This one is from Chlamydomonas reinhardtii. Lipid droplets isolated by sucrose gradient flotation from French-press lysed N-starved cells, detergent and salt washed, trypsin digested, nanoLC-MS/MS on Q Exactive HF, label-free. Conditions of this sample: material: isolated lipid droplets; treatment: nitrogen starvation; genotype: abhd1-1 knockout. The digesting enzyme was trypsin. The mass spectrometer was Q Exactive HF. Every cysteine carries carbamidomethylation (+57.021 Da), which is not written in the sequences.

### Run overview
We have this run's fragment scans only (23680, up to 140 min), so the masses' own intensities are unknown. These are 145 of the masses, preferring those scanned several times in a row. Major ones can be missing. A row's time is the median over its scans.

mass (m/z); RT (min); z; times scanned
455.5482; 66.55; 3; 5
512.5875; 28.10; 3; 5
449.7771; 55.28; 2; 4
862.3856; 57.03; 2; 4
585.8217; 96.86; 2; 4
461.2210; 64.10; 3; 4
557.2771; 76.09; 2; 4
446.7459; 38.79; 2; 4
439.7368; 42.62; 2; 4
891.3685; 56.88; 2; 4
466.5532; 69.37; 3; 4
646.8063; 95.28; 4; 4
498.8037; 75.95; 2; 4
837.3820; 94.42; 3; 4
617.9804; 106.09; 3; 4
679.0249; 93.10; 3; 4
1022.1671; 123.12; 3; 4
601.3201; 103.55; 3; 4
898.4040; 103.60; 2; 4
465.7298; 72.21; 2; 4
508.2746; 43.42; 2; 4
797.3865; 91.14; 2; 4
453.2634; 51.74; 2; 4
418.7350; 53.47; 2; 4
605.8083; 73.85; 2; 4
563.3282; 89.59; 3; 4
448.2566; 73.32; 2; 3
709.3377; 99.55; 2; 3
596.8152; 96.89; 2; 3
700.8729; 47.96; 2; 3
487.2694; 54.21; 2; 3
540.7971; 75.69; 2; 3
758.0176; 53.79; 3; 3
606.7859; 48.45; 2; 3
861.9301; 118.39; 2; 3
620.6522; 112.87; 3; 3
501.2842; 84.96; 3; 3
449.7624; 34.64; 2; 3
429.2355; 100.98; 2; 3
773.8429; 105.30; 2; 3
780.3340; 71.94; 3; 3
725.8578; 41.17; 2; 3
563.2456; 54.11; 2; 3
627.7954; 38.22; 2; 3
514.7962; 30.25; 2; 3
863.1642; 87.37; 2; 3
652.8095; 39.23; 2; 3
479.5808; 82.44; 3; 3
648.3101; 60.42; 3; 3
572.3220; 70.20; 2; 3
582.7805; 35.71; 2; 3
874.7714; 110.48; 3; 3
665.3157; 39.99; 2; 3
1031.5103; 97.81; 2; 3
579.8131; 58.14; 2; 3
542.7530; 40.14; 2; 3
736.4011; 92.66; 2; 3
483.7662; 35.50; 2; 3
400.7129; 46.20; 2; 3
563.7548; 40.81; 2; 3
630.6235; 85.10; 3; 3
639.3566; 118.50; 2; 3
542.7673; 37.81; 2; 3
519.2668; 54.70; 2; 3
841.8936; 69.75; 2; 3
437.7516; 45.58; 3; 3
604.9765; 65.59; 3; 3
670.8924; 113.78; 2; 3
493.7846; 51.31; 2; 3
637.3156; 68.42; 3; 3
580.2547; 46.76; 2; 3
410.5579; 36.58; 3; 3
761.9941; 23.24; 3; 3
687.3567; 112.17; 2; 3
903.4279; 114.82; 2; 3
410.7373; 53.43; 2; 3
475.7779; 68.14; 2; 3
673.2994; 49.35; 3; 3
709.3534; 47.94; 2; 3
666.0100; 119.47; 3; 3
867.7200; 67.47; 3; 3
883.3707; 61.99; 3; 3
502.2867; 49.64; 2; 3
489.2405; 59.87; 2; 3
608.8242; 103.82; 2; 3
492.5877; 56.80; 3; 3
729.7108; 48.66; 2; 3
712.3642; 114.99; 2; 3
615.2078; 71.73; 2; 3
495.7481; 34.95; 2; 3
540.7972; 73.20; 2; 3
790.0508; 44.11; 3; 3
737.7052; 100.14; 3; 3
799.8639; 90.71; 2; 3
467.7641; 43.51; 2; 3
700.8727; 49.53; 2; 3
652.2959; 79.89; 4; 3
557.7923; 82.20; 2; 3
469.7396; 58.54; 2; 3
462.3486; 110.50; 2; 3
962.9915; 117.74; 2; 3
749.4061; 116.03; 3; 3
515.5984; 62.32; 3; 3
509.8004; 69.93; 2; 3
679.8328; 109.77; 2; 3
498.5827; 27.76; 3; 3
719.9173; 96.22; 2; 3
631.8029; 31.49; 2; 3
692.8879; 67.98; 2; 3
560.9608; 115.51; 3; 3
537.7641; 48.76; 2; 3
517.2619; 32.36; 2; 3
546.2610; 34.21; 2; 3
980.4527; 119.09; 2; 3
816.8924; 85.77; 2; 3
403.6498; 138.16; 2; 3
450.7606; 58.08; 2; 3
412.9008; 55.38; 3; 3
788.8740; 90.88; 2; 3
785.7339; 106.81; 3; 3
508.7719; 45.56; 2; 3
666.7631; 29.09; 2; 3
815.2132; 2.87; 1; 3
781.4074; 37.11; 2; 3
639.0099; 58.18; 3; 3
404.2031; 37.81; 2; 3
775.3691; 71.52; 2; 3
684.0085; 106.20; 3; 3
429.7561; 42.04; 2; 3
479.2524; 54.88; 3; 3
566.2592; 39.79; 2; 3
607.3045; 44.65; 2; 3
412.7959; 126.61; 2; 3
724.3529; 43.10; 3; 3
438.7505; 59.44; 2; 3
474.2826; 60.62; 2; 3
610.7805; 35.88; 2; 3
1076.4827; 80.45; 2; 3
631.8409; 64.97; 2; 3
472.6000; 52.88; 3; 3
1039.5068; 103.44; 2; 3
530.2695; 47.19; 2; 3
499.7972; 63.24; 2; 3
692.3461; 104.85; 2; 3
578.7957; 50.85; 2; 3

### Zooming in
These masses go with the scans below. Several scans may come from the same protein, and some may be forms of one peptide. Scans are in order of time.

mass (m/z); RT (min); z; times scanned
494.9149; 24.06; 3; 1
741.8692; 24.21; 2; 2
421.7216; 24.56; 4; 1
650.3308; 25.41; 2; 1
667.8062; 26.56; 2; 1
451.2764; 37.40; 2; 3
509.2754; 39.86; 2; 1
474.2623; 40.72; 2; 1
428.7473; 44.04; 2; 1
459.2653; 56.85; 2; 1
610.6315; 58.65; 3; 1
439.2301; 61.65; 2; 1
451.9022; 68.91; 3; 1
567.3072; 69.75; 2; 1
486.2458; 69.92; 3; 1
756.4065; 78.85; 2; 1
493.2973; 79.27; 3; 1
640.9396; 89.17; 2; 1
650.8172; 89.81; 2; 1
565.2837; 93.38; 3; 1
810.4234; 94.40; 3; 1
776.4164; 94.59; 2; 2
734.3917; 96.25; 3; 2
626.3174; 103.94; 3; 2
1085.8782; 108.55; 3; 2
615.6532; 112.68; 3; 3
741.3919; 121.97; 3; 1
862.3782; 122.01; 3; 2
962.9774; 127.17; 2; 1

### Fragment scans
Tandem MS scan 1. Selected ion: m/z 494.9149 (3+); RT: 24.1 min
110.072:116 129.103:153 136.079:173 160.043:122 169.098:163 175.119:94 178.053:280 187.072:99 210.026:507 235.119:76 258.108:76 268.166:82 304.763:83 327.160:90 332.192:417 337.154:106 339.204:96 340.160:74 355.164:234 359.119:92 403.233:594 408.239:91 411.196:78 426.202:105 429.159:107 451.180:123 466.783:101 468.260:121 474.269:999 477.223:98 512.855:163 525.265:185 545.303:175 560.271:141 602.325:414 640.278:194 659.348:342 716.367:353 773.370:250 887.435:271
Call: ADAPAVAGGGGGGAAAGAGK
Match confidence: 0.99
Fragment assignments:
129.103 → y1-H2O
169.098 → internal AP
187.072 → b2
258.108 → b3
268.166 → internal PAV
332.192 → y4
337.154 → b4-H2O
339.204 → internal APAV
355.164 → b4
403.233 → y5
426.202 → b5
474.269 → y6
525.265 → b6
545.303 → y7
602.325 → y8
659.348 → y9
716.367 → y10
887.435 → y13

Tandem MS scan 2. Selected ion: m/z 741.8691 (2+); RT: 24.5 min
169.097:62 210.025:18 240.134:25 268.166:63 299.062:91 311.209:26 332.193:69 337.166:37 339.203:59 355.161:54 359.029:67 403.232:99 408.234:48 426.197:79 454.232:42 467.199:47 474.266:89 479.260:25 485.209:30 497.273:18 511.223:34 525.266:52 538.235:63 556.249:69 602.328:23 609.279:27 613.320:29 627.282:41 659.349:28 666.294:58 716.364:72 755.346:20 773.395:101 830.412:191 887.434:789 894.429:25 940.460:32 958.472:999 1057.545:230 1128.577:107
Same neutral mass as scan 1, at another charge and at about the same time. Shared peaks include that scan's b6, y4, y5, y6, y8, y9, y10 and y13.
Call: ADAPAVAGGGGGGAAAGAGK
Match confidence: 0.99
Fragment assignments:
169.097 → internal AP
240.134 → internal APA
268.166 → internal PAV
332.193 → y4
339.203 → internal APAV
355.161 → b4
403.232 → y5
426.197 → b5
474.266 → y6
497.273 → a6
525.266 → b6
602.328 → y8
613.320 → y17++
659.349 → y9
716.364 → y10
773.395 → y11
830.412 → y12
887.434 → y13
958.472 → y14
1057.545 → y15
1128.577 → y16

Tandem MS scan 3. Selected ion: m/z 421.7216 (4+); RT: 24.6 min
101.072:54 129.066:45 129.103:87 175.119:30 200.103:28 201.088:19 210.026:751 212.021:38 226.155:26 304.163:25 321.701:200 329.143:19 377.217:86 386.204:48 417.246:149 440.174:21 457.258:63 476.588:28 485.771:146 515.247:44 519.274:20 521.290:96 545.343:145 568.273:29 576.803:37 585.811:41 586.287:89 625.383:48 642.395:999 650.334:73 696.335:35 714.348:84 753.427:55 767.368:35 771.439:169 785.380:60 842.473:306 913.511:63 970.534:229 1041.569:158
Call: GAGAKEEAGAAEPKLER
Match confidence: 0.99
Fragment assignments:
101.072 → a2
129.066 → b2
175.119 → y1
200.103 → internal AGA
201.088 → internal EA
226.155 → internal PK
304.163 → y2
321.701 → y5++
377.217 → y6-H2O++
386.204 → internal GAKE
417.246 → y3
457.258 → y8++
476.588 → y13+++
485.771 → y9++
519.274 → y15+++
521.290 → y10++
545.343 → y4
576.803 → y11-H2O++
585.811 → y11++
642.395 → y5
650.334 → y12++
696.335 → b8-H2O
714.348 → b8
753.427 → y6-H2O
771.439 → y6
842.473 → y7
913.511 → y8
970.534 → y9
1041.569 → y10

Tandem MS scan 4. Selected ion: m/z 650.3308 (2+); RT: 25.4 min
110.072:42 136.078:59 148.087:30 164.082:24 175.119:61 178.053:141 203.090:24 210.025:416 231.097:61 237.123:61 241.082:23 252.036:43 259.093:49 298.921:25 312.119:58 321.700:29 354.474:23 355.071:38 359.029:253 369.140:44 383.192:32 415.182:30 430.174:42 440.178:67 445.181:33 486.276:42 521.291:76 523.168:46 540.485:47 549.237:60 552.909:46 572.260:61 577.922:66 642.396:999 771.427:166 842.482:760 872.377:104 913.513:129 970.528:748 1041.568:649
Against scan 3, this peptide measures about 384.21 Da lighter. The peaks in common include that scan's y1, y5, y6, y7, y8, y9, y10 and y10++.
Call: EEAGAAEPKLER
Match confidence: 0.99
Fragment assignments:
175.119 → y1
231.097 → a2
241.082 → b2-H2O
259.093 → b2
312.119 → b3-H2O
369.140 → b4-H2O
440.178 → b5-H2O
521.291 → y10++
642.396 → y5
771.427 → y6
842.482 → y7
913.513 → y8
970.528 → y9
1041.568 → y10

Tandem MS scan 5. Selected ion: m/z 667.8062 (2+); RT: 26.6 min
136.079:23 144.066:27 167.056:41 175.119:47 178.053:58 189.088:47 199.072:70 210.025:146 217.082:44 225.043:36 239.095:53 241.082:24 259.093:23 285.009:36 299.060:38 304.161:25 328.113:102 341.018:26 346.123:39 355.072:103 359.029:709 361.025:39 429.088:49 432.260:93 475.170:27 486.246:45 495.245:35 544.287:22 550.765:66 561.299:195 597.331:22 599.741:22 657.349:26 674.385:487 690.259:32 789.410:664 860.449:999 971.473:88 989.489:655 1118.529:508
Call: DTEEADIEKER
Match confidence: 0.99
Fragment assignments:
175.119 → y1
189.088 → a2
199.072 → b2-H2O
217.082 → b2
241.082 → internal EE-H2O
259.093 → internal EE
304.161 → y2
328.113 → b3-H2O
346.123 → b3
432.260 → y3
475.170 → b4
486.246 → y8-H2O++
495.245 → y8++
550.765 → y9-H2O++
561.299 → y4
657.349 → y5-NH3
674.385 → y5
789.410 → y6
860.449 → y7
971.473 → y8-H2O
989.489 → y8
1118.529 → y9

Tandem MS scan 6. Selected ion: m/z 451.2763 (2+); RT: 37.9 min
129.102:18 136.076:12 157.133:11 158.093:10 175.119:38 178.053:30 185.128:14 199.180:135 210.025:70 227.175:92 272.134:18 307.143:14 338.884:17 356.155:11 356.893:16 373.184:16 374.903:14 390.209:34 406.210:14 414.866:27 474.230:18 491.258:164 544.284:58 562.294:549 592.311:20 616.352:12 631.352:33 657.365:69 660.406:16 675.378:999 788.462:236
Call: ILIATTNR
Match confidence: 0.99
Fragment assignments:
157.133 → internal IA-CO
158.093 → y1-NH3
175.119 → y1
185.128 → internal IA
199.180 → a2
227.175 → b2
272.134 → y2-NH3
373.184 → y3-NH3
390.209 → y3
474.230 → y4-NH3
491.258 → y4
544.284 → y5-H2O
562.294 → y5
657.365 → y6-H2O
675.378 → y6
788.462 → y7

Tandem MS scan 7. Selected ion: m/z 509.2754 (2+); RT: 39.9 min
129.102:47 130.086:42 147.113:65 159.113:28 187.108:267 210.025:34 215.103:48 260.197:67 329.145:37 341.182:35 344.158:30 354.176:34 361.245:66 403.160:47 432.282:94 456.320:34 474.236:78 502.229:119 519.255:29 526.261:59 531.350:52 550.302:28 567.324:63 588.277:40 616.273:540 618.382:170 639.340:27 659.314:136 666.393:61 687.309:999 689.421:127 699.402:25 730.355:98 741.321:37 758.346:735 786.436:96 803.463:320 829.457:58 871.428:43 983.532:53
Call: (+26.02)-MGSSGVAAALK
Match confidence: 0.70
Fragment assignments:
129.102 → y1-H2O
130.086 → y1-NH3
147.113 → y1
260.197 → y2
588.277 → a7
616.273 → b7
659.314 → a8
687.309 → b8
699.402 → y8-NH3
730.355 → a9
758.346 → b9
786.436 → y9-NH3
803.463 → y9
871.428 → b10

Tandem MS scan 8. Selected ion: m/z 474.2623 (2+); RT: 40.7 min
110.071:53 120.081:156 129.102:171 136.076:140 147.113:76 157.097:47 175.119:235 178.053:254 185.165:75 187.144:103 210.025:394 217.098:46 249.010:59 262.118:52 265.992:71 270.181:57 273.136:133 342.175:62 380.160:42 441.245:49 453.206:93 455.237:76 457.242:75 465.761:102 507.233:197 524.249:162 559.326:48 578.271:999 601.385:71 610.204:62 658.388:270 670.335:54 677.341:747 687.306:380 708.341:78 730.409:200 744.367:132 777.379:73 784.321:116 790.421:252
Call: GVLVASNMR via the M+1 peak
Match confidence: 0.99
Fragment assignments:
129.102 → a2
157.097 → b2
175.119 → y1
270.181 → b3
507.233 → y4
578.271 → y5
677.341 → y6
790.421 → y7

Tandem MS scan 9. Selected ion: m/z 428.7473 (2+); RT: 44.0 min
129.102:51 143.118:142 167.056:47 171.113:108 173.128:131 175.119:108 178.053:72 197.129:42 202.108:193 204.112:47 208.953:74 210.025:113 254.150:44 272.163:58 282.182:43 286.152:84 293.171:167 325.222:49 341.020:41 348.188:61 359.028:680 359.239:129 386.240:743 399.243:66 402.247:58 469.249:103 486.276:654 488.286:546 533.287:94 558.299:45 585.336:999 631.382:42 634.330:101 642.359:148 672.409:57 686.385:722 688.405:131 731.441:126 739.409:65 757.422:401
Call: GLTPELAR
Match confidence: 0.99
Fragment assignments:
143.118 → a2
171.113 → b2
175.119 → y1
254.150 → b3-H2O
272.163 → b3
293.171 → y5++
359.239 → y3
488.286 → y4
585.336 → y5
686.385 → y6

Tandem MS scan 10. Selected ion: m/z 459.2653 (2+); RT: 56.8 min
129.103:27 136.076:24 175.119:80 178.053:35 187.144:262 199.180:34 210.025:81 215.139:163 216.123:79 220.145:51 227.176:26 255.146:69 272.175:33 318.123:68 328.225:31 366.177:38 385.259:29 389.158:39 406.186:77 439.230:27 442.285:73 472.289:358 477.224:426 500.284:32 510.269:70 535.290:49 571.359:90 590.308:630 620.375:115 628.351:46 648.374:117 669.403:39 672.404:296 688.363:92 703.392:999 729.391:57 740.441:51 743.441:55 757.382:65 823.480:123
Call: TLLLAACR
Match confidence: 0.99
Fragment assignments:
175.119 → y1
187.144 → a2
199.180 → internal LL-CO
215.139 → b2
227.176 → internal LL
318.123 → y2-NH3
328.225 → b3
389.158 → y3-NH3
406.186 → y3
477.224 → y4
590.308 → y5
703.392 → y6

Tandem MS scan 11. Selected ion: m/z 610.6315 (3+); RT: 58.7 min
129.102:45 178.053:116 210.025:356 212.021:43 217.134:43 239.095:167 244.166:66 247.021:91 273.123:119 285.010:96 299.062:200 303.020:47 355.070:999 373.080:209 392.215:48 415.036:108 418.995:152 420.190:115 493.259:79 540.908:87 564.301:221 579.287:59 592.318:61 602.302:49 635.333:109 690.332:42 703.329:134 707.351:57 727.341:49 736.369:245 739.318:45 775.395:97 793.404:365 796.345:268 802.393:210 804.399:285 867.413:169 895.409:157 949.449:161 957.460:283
Call: SGITTAADGVAAGTAATASSK plus a sodium ion in place of a proton (+21.982 Da), site not determined
Match confidence: 0.40
Fragment assignments:
129.102 → y1-H2O
392.215 → y4
493.259 → y5
564.301 → y6
635.333 → y7
727.341 → y17-H2O++
736.369 → y8
739.318 → b8
775.395 → y9-H2O
793.404 → y9
796.345 → b9
867.413 → a10
895.409 → b10

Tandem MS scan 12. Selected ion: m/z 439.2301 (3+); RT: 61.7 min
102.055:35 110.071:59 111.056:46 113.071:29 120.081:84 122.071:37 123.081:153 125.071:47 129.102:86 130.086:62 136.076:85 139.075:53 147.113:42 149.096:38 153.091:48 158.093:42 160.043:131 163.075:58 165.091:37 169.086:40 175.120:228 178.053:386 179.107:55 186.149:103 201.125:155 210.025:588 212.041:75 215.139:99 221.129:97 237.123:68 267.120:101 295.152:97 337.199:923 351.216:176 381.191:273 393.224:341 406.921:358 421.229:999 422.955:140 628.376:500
Call: not identified

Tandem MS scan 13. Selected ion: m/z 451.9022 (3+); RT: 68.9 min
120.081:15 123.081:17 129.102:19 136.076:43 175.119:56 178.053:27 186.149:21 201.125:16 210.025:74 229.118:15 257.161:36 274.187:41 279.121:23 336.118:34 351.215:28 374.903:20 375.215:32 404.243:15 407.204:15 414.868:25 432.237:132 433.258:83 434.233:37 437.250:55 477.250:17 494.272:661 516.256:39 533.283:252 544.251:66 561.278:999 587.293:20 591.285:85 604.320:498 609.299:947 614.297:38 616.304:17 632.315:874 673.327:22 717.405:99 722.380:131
Call: RAFGEALDGYVR
Match confidence: 0.99
Fragment assignments:
120.081 → Imm-F
136.076 → Imm-Y
175.119 → y1
201.125 → internal LD-CO
229.118 → internal LD
257.161 → y2-NH3
274.187 → y2
336.118 → internal DGY
375.215 → b3
404.243 → a4
432.237 → b4
437.250 → y3
477.250 → y4-NH3
494.272 → y4
533.283 → a5
544.251 → b5-NH3
561.278 → b5
591.285 → y5-H2O
604.320 → a6
609.299 → y5
632.315 → b6
722.380 → y6

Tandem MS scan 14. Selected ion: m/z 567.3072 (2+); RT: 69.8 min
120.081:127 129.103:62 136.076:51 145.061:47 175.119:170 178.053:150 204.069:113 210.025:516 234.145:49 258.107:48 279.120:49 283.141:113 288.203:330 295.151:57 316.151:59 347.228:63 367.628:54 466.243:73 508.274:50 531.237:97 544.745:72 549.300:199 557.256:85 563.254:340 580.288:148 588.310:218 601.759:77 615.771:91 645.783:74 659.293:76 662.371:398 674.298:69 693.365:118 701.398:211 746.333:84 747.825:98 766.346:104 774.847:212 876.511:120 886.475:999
Call: AGETLSEVLSK
Match confidence: 0.90
Fragment assignments:
129.103 → y1-H2O
234.145 → y2
258.107 → b3
347.228 → y3
662.371 → y6
876.511 → y8

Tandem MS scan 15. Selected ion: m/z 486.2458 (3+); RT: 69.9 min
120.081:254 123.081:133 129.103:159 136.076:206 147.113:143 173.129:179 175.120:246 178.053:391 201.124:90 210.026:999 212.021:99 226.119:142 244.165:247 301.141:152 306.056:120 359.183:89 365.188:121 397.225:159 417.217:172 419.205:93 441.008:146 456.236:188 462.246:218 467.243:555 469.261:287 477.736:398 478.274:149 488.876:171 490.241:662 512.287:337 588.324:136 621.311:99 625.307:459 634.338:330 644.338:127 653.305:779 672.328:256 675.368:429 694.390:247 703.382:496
Call: RDFAYTPQISMK
Match confidence: 0.99
Fragment assignments:
120.081 → Imm-F
129.103 → y1-H2O
136.076 → Imm-Y
147.113 → y1
365.188 → y3
419.205 → b3
462.246 → a4
478.274 → y4
490.241 → b4
588.324 → y5-H2O
625.307 → a5
653.305 → b5
703.382 → y6

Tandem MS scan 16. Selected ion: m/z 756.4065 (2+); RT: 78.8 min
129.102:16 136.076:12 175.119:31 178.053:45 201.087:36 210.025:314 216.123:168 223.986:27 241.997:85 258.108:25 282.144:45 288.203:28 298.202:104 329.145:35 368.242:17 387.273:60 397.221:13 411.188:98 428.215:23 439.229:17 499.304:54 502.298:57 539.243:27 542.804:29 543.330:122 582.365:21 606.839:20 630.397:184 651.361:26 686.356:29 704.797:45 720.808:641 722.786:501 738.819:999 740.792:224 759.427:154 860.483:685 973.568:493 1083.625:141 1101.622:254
Call: (-17.03)-QVAEQLTEKDVIR
Match confidence: 0.99
Fragment assignments:
175.119 → y1
282.144 → b3
288.203 → y2
329.145 → internal AEQ
387.273 → y3
411.188 → b4
428.215 → internal VAEQ
502.298 → y4
539.243 → b5
542.804 → y9-NH3++
606.839 → y10-H2O++
630.397 → y5
651.361 → y11++
759.427 → y6
860.483 → y7
973.568 → y8
1083.625 → y9-H2O
1101.622 → y9

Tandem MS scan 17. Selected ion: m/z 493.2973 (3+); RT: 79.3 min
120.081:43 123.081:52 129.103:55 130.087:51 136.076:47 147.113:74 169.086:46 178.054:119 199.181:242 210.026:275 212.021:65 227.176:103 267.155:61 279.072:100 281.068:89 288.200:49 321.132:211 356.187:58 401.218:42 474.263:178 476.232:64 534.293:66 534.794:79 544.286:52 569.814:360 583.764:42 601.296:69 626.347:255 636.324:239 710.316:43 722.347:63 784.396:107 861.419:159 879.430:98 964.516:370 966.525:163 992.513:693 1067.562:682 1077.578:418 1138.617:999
Against scan 6, the neutral mass is about 576.33 Da heavier. Recurring here: that scan's b2. Shifted by that mass: scan 6's y3 to 966.525 (y8 here), y5 to 1138.617 (y10 here).
Call: ILIATTNRTFSIK
Match confidence: 0.90
Fragment assignments:
120.081 → Imm-F
129.103 → y1-H2O
130.087 → y1-NH3
147.113 → y1
199.181 → a2
227.176 → b2
534.293 → y9++
534.794 → y9++ iso1
569.814 → y10++
626.347 → y11++
966.525 → y8
1138.617 → y10

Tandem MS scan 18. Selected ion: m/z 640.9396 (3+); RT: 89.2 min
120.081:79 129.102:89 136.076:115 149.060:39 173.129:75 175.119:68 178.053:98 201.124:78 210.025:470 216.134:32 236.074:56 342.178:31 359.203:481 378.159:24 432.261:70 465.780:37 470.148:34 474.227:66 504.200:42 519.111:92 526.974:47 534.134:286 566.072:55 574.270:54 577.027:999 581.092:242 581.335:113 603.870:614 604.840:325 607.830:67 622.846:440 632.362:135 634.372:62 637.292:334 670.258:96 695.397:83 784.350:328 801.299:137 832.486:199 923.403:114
Call: CGHTVDMYTAFYDPSR via the M+1 peak
Match confidence: 0.90
Fragment assignments:
120.081 → Imm-F
136.076 → Imm-Y
175.119 → y1
342.178 → y3-NH3
359.203 → y3
474.227 → y4
637.292 → y5
670.258 → b6
784.350 → y6
801.299 → b7

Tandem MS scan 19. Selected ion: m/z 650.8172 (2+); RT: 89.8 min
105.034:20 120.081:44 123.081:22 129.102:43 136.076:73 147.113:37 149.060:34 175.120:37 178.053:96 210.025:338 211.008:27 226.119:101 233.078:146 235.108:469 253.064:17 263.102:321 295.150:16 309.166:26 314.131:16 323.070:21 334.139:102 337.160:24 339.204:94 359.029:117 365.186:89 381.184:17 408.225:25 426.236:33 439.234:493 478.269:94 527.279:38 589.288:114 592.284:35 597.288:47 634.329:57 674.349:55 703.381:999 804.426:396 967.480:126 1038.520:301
Compared with scan 15, the neutral mass is about 156.10 Da lighter. Recurring here: scan 15's y1, y3, y4 and y6. Shifted by that mass: that scan's b3 to 263.102 (b2 here), b4 to 334.139 (b3 here).
Call: DFAYTPQISMK
Match confidence: 0.99
Fragment assignments:
120.081 → Imm-F
129.102 → y1-H2O
136.076 → Imm-Y
147.113 → y1
226.119 → internal PQ
235.108 → a2
263.102 → b2
334.139 → b3
339.204 → internal PQI
365.186 → y3
426.236 → internal PQIS
478.269 → y4
703.381 → y6
804.426 → y7
1038.520 → y9

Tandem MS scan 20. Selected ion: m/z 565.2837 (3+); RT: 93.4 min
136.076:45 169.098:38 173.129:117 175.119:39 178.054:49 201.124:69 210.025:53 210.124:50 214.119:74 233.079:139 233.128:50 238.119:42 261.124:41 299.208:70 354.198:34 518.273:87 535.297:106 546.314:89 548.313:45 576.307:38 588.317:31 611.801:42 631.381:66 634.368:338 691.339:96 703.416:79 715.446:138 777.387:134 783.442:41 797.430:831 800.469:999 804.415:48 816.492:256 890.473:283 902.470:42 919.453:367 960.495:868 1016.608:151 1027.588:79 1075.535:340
Call: SLAAEFGVDLDDRGTK
Match confidence: 0.90
Fragment assignments:
173.129 → a2
201.124 → b2
576.307 → y5
611.801 → y11++
691.339 → y6
804.415 → y7
919.453 → y8
1075.535 → y10

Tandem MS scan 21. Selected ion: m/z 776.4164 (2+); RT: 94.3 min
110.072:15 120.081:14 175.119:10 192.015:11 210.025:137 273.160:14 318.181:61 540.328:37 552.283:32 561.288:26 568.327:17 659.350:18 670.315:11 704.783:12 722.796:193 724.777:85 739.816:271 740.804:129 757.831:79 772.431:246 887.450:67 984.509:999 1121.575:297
Call: VAFIHPDLGLGGAER
Match confidence: 0.99
Fragment assignments:
110.072 → Imm-H
120.081 → Imm-F
175.119 → y1
318.181 → b3
540.328 → a5
552.283 → y11-H2O++
561.288 → y11++
568.327 → b5
659.350 → y7
772.431 → y8
887.450 → y9
984.509 → y10
1121.575 → y11

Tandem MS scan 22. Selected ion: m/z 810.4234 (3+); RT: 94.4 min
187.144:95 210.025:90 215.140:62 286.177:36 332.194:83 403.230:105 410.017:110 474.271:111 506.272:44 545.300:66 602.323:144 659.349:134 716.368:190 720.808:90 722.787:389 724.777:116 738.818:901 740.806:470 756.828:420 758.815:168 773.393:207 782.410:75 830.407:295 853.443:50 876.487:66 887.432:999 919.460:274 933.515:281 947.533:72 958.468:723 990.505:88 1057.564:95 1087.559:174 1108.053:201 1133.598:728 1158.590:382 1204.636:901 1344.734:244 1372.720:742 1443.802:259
Against scan 2, this peptide measures about 946.52 Da heavier. Shared peaks include scan 2's y6, y8, y9, y10, y11, y12, y13 and y14. Shifted by that mass: scan 2's b5 to 1372.720 (b14 here).
Call: TLASFASLRADAPAVAGGGGGGAAAGAGK
Match confidence: 0.99
Fragment assignments:
187.144 → a2
215.140 → b2
286.177 → b3
332.194 → y4
403.230 → y5
474.271 → y6
545.300 → y7
602.323 → y8
659.349 → y9
716.368 → y10
773.393 → y11
830.407 → y12
887.432 → y13
947.533 → b9
958.468 → y14
1108.053 → y27++
1133.598 → b11
1204.636 → b12
1344.734 → a14
1372.720 → b14

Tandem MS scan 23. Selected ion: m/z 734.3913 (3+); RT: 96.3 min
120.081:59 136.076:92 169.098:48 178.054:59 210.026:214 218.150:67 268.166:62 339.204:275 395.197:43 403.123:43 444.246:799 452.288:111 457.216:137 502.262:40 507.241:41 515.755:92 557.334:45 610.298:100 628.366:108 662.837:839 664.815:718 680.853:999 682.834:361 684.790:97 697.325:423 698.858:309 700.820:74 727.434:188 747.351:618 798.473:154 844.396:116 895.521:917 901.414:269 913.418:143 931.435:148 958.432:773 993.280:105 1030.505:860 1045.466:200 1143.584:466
Call: LASRGM(+15.99)DPSVLYPAVAIPEAK
Match confidence: 0.99
Fragment assignments:
136.076 → Imm-Y
169.098 → internal PA
218.150 → y2
268.166 → internal PAV
339.204 → internal PAVA
444.246 → y4
452.288 → internal PAVAI
457.216 → b9-H2O++
507.241 → b10-NH3++
515.755 → b10++
557.334 → y5
628.366 → y6
727.434 → y7
747.351 → b7
798.473 → y8
844.396 → b8
895.521 → y9
913.418 → b9-H2O
931.435 → b9
1030.505 → b10
1143.584 → b11

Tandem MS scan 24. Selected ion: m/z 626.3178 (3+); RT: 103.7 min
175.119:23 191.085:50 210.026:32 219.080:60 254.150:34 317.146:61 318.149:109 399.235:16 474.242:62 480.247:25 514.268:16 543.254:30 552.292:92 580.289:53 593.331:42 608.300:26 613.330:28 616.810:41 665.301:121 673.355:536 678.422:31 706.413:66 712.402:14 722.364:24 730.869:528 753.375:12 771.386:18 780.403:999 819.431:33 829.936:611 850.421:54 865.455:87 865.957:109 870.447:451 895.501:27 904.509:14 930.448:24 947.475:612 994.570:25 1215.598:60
Call: M(+15.99)AVVDLERPPAW(+31.99)FAAR
Match confidence: 0.85
Fragment assignments:
175.119 → y1
191.085 → a2
219.080 → b2
254.150 → b3-CH4SO
318.149 → b3
399.235 → internal LER
474.242 → y8++
514.268 → b9++
552.292 → y9++
608.300 → y10-NH3++
616.810 → y10++
665.301 → y5-NH3
673.355 → y11++
730.869 → y12++
753.375 → y6
780.403 → y13++
829.936 → y14++
850.421 → y7
865.455 → y15++
865.957 → y15++ iso1
930.448 → y8-NH3
947.475 → y8
1215.598 → y10-NH3

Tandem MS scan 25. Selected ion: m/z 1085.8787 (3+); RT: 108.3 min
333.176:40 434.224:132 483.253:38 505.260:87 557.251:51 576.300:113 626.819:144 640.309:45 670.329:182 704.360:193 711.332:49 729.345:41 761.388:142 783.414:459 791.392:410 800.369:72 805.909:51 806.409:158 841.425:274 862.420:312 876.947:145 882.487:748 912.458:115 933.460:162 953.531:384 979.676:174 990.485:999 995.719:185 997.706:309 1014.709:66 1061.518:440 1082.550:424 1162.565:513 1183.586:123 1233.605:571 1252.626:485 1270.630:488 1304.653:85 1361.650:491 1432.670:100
Call: HYQQLLVAETSPTAAAAAAGAATAGAASGAAATGEK
Match confidence: 0.99
Fragment assignments:
333.176 → y3
434.224 → y4
483.253 → internal PTAAAA
505.260 → y5
557.251 → b4
576.300 → y6
626.819 → b11-H2O++
670.329 → b5
704.360 → y8
761.388 → b14-H2O++
783.414 → b6
791.392 → y9
805.909 → b15++
841.425 → b16++
862.420 → y10
876.947 → b17++
882.487 → b7
912.458 → b18++
933.460 → y11
953.531 → b8
990.485 → y12
1061.518 → y13
1082.550 → b9
1162.565 → y14
1233.605 → y15
1252.626 → b11-H2O
1270.630 → b11
1304.653 → y16
1361.650 → y17

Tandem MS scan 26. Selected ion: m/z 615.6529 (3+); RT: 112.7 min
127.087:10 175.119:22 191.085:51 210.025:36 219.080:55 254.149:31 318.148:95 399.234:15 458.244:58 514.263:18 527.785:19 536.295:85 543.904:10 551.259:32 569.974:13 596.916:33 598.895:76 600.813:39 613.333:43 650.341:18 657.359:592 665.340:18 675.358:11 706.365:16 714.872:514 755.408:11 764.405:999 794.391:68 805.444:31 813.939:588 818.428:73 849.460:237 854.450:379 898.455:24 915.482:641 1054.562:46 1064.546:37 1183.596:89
Against scan 24, this peptide measures about 31.99 Da lighter. Recurring here: scan 24's b2, b3, b9++ and y1. Shifted by that mass, divided by the ion's charge: scan 24's y7 to 818.428, y8 to 915.482, y8++ to 458.244, y9++ to 536.295, y10++ to 600.813.
Call: M(+15.99)AVVDLERPPAWFAAR
Match confidence: 0.99
Fragment assignments:
175.119 → y1
191.085 → a2
219.080 → b2
254.149 → b3-CH4SO
318.148 → b3
399.234 → internal LER
458.244 → y8++
514.263 → b9++
527.785 → y9-NH3++
536.295 → y9++
600.813 → y10++
650.341 → y5
657.359 → y11++
706.365 → y12-NH3++
714.872 → y12++
755.408 → y13-H2O++
764.405 → y13++
813.939 → y14++
818.428 → y7
849.460 → y15++
898.455 → y8-NH3
915.482 → y8
1054.562 → y9-NH3
1183.596 → y10-NH3

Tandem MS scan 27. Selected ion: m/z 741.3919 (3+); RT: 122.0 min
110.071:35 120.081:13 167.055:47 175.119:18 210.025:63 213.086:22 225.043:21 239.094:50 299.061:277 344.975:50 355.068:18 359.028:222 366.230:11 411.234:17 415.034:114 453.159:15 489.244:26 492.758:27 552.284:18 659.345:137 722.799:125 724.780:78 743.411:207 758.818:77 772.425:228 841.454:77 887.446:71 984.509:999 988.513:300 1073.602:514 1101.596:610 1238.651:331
Against scan 21, this peptide measures about 670.34 Da heavier. Shared peaks include scan 21's y1, y7, y8, y9 and y10. Moved by the same mass: that scan's b3 to 988.513 (b10 here), b5 to 1238.651 (b12 here).
Call: (+42.01)-ASGSGLRVAFIHPDLGLGGAER
Match confidence: 0.90
Fragment assignments:
110.071 → Imm-H
120.081 → Imm-F
175.119 → y1
213.086 → internal PD
489.244 → y5
492.758 → y10++
552.284 → y11-H2O++
659.345 → y7
772.425 → y8
841.454 → b9
887.446 → y9
984.509 → y10
988.513 → b10
1073.602 → a11
1101.596 → b11
1238.651 → b12

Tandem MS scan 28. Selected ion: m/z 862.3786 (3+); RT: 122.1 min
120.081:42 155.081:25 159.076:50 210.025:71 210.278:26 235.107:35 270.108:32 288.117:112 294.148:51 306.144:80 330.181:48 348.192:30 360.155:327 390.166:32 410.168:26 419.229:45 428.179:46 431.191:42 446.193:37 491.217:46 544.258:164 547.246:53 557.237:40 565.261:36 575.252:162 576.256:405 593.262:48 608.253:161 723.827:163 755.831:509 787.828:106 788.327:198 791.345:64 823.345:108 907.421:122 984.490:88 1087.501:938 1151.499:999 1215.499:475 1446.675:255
Call: TGETGFLSFAPFDPMGM(+31.99)KSEEM(+15.99)K
Match confidence: 0.20
Close rivals: TGETGFLSFAPFDPM(+31.99)GMKSEEM(+15.99)K 0.15
The peaks do not settle the modification site.
Fragment assignments under the best match:
120.081 → Imm-F
159.076 → b2
270.108 → b3-H2O
288.117 → b3
294.148 → y2
306.144 → internal TGF
330.181 → internal FLS-H2O
348.192 → internal FLS
360.155 → internal PFD
419.229 → internal TGFL
428.179 → b5-H2O
431.191 → internal APFD
446.193 → b5
565.261 → a6
575.252 → b6-H2O
576.256 → y10-CH4SO++
593.262 → b6
608.253 → y10++
755.831 → y13-CH4SO++
787.828 → y13++
788.327 → y13++ iso1
791.345 → y14-CH4SO++
823.345 → y14++
1151.499 → y10-CH4SO
1215.499 → y10

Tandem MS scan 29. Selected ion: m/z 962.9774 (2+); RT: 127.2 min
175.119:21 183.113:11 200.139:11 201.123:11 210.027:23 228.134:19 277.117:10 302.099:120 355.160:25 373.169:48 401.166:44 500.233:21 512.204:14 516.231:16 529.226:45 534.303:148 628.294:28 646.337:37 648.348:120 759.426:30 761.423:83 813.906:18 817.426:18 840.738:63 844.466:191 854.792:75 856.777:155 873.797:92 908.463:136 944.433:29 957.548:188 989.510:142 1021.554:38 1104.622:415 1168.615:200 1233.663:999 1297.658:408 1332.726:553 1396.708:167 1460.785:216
Call: ADDVQVEFIM(+15.99)LNPYVR
Match confidence: 0.99
Fragment assignments:
175.119 → y1
302.099 → b3
373.169 → a4
401.166 → b4
512.204 → b5-NH3
529.226 → b5
534.303 → y4
628.294 → b6
648.348 → y5
761.423 → y6
844.466 → y7-CH4SO
908.463 → y7
957.548 → y8-CH4SO
1021.554 → y8
1104.622 → y9-CH4SO
1168.615 → y9
1233.663 → y10-CH4SO
1297.658 → y10
1332.726 → y11-CH4SO
1396.708 → y11
1460.785 → y12-CH4SO

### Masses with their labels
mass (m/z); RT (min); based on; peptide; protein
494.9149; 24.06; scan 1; ADAPAVAGGGGGGAAAGAGK; 3-beta hydroxysteroid dehydrogenase/isomerase domain-containing protein (A8J664)
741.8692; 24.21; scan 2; ADAPAVAGGGGGGAAAGAGK; 3-beta hydroxysteroid dehydrogenase/isomerase domain-containing protein (A8J664)
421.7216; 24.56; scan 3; GAGAKEEAGAAEPKLER; DUF1365-domain-containing protein (A0A2K3DN87)
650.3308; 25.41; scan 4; EEAGAAEPKLER; DUF1365-domain-containing protein (A0A2K3DN87)
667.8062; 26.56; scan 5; DTEEADIEKER; Uncharacterized protein (A8I3U7)
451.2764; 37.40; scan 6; ILIATTNR; 3-beta hydroxysteroid dehydrogenase/isomerase domain-containing protein (A8J664)
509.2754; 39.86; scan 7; (+26.02)-MGSSGVAAALK (uncertain); Uncharacterized protein (A0A2K3D682), if the peptide is right
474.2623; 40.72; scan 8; GVLVASNMR via the M+1 peak; Dolichyl-diphosphooligosaccharide--protein glycosyltransferase 48 kDa subunit (A0A2K3CXI7)
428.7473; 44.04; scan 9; GLTPELAR; Uncharacterized protein (A8I3U7)
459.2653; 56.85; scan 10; TLLLAACR; Alpha-1,3/1,6-mannosyltransferase ALG2 (A0A2K3E1V4)
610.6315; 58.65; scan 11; SGITTAADGVAAGTAATASSK with a sodium ion in place of a proton (+21.982 Da) (unlocalised) (only a guess); 3-beta hydroxysteroid dehydrogenase/isomerase domain-containing protein (A8J664), if the peptide is right
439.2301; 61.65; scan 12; unknown; -
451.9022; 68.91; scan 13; RAFGEALDGYVR; Alpha-1,3/1,6-mannosyltransferase ALG2 (A0A2K3E1V4)
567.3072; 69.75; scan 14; AGETLSEVLSK; LysM domain-containing protein (A8J094)
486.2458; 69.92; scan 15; RDFAYTPQISMK; 3-beta hydroxysteroid dehydrogenase/isomerase domain-containing protein (A8J664)
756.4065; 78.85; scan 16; (-17.03)-QVAEQLTEKDVIR; Uncharacterized protein (A8I3U7)
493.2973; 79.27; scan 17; ILIATTNRTFSIK; 3-beta hydroxysteroid dehydrogenase/isomerase domain-containing protein (A8J664)
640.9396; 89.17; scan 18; CGHTVDMYTAFYDPSR via the M+1 peak; Alpha-1,3/1,6-mannosyltransferase ALG2 (A0A2K3E1V4)
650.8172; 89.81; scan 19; DFAYTPQISMK; 3-beta hydroxysteroid dehydrogenase/isomerase domain-containing protein (A8J664)
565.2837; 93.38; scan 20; SLAAEFGVDLDDRGTK; Dolichyl-diphosphooligosaccharide--protein glycosyltransferase 48 kDa subunit (A0A2K3CXI7)
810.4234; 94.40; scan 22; TLASFASLRADAPAVAGGGGGGAAAGAGK; 3-beta hydroxysteroid dehydrogenase/isomerase domain-containing protein (A8J664)
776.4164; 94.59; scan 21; VAFIHPDLGLGGAER; Alpha-1,3/1,6-mannosyltransferase ALG2 (A0A2K3E1V4)
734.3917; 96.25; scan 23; LASRGM(+15.99)DPSVLYPAVAIPEAK; Alpha-1,3/1,6-mannosyltransferase ALG2 (A0A2K3E1V4)
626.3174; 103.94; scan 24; M(+15.99)AVVDLERPPAW(+31.99)FAAR; DUF1365-domain-containing protein (A0A2K3DN87)
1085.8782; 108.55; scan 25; HYQQLLVAETSPTAAAAAAGAATAGAASGAAATGEK; DUF1365-domain-containing protein (A0A2K3DN87)
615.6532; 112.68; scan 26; M(+15.99)AVVDLERPPAWFAAR; DUF1365-domain-containing protein (A0A2K3DN87)
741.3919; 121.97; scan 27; (+42.01)-ASGSGLRVAFIHPDLGLGGAER; Alpha-1,3/1,6-mannosyltransferase ALG2 (A0A2K3E1V4)
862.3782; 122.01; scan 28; TGETGFLSFAPFDPMGM(+31.99)KSEEM(+15.99)K (only a guess); Chlorophyll a-b binding protein, chloroplastic (A8IKC8), if the peptide is right
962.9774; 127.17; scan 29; ADDVQVEFIM(+15.99)LNPYVR; Dolichyl-diphosphooligosaccharide--protein glycosyltransferase 48 kDa subunit (A0A2K3CXI7)

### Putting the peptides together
- Scans 1, 2, 6, 15, 17, 19 and 22: 6 peptides of 3-beta hydroxysteroid dehydrogenase/isomerase domain-containing protein (CHLRE_12g518650v5, A8J664). These scans cover residues 337-349, 353-364 and 370-398 of its 401 residues. Scan 11 may belong here too.
- Scans 3, 4, 24, 25 and 26: 4 peptides of DUF1365-domain-containing protein (CHLRE_06g269300v5, A0A2K3DN87). These scans cover residues 1-16, 73-89 and 240-275 of its 359 residues.
- Scans 5, 9 and 16: 3 peptides of Uncharacterized protein (CHLRE_02g107550v5, A8I3U7). These scans cover residues 116-126 and 151-171 of its 278 residues.
- Scans 8, 20 and 29: 3 peptides of Dolichyl-diphosphooligosaccharide--protein glycosyltransferase 48 kDa subunit (CHLRE_14g614100v5, A0A2K3CXI7). These scans cover residues 117-132, 277-285 and 323-338 of its 424 residues.
- Scans 10, 13, 18, 21, 23 and 27: 6 peptides of Alpha-1,3/1,6-mannosyltransferase ALG2 (CHLRE_02g095147v5, A0A2K3E1V4). These scans cover residues 2-23, 35-50, 190-210, 334-341 and 437-448 of its 471 residues.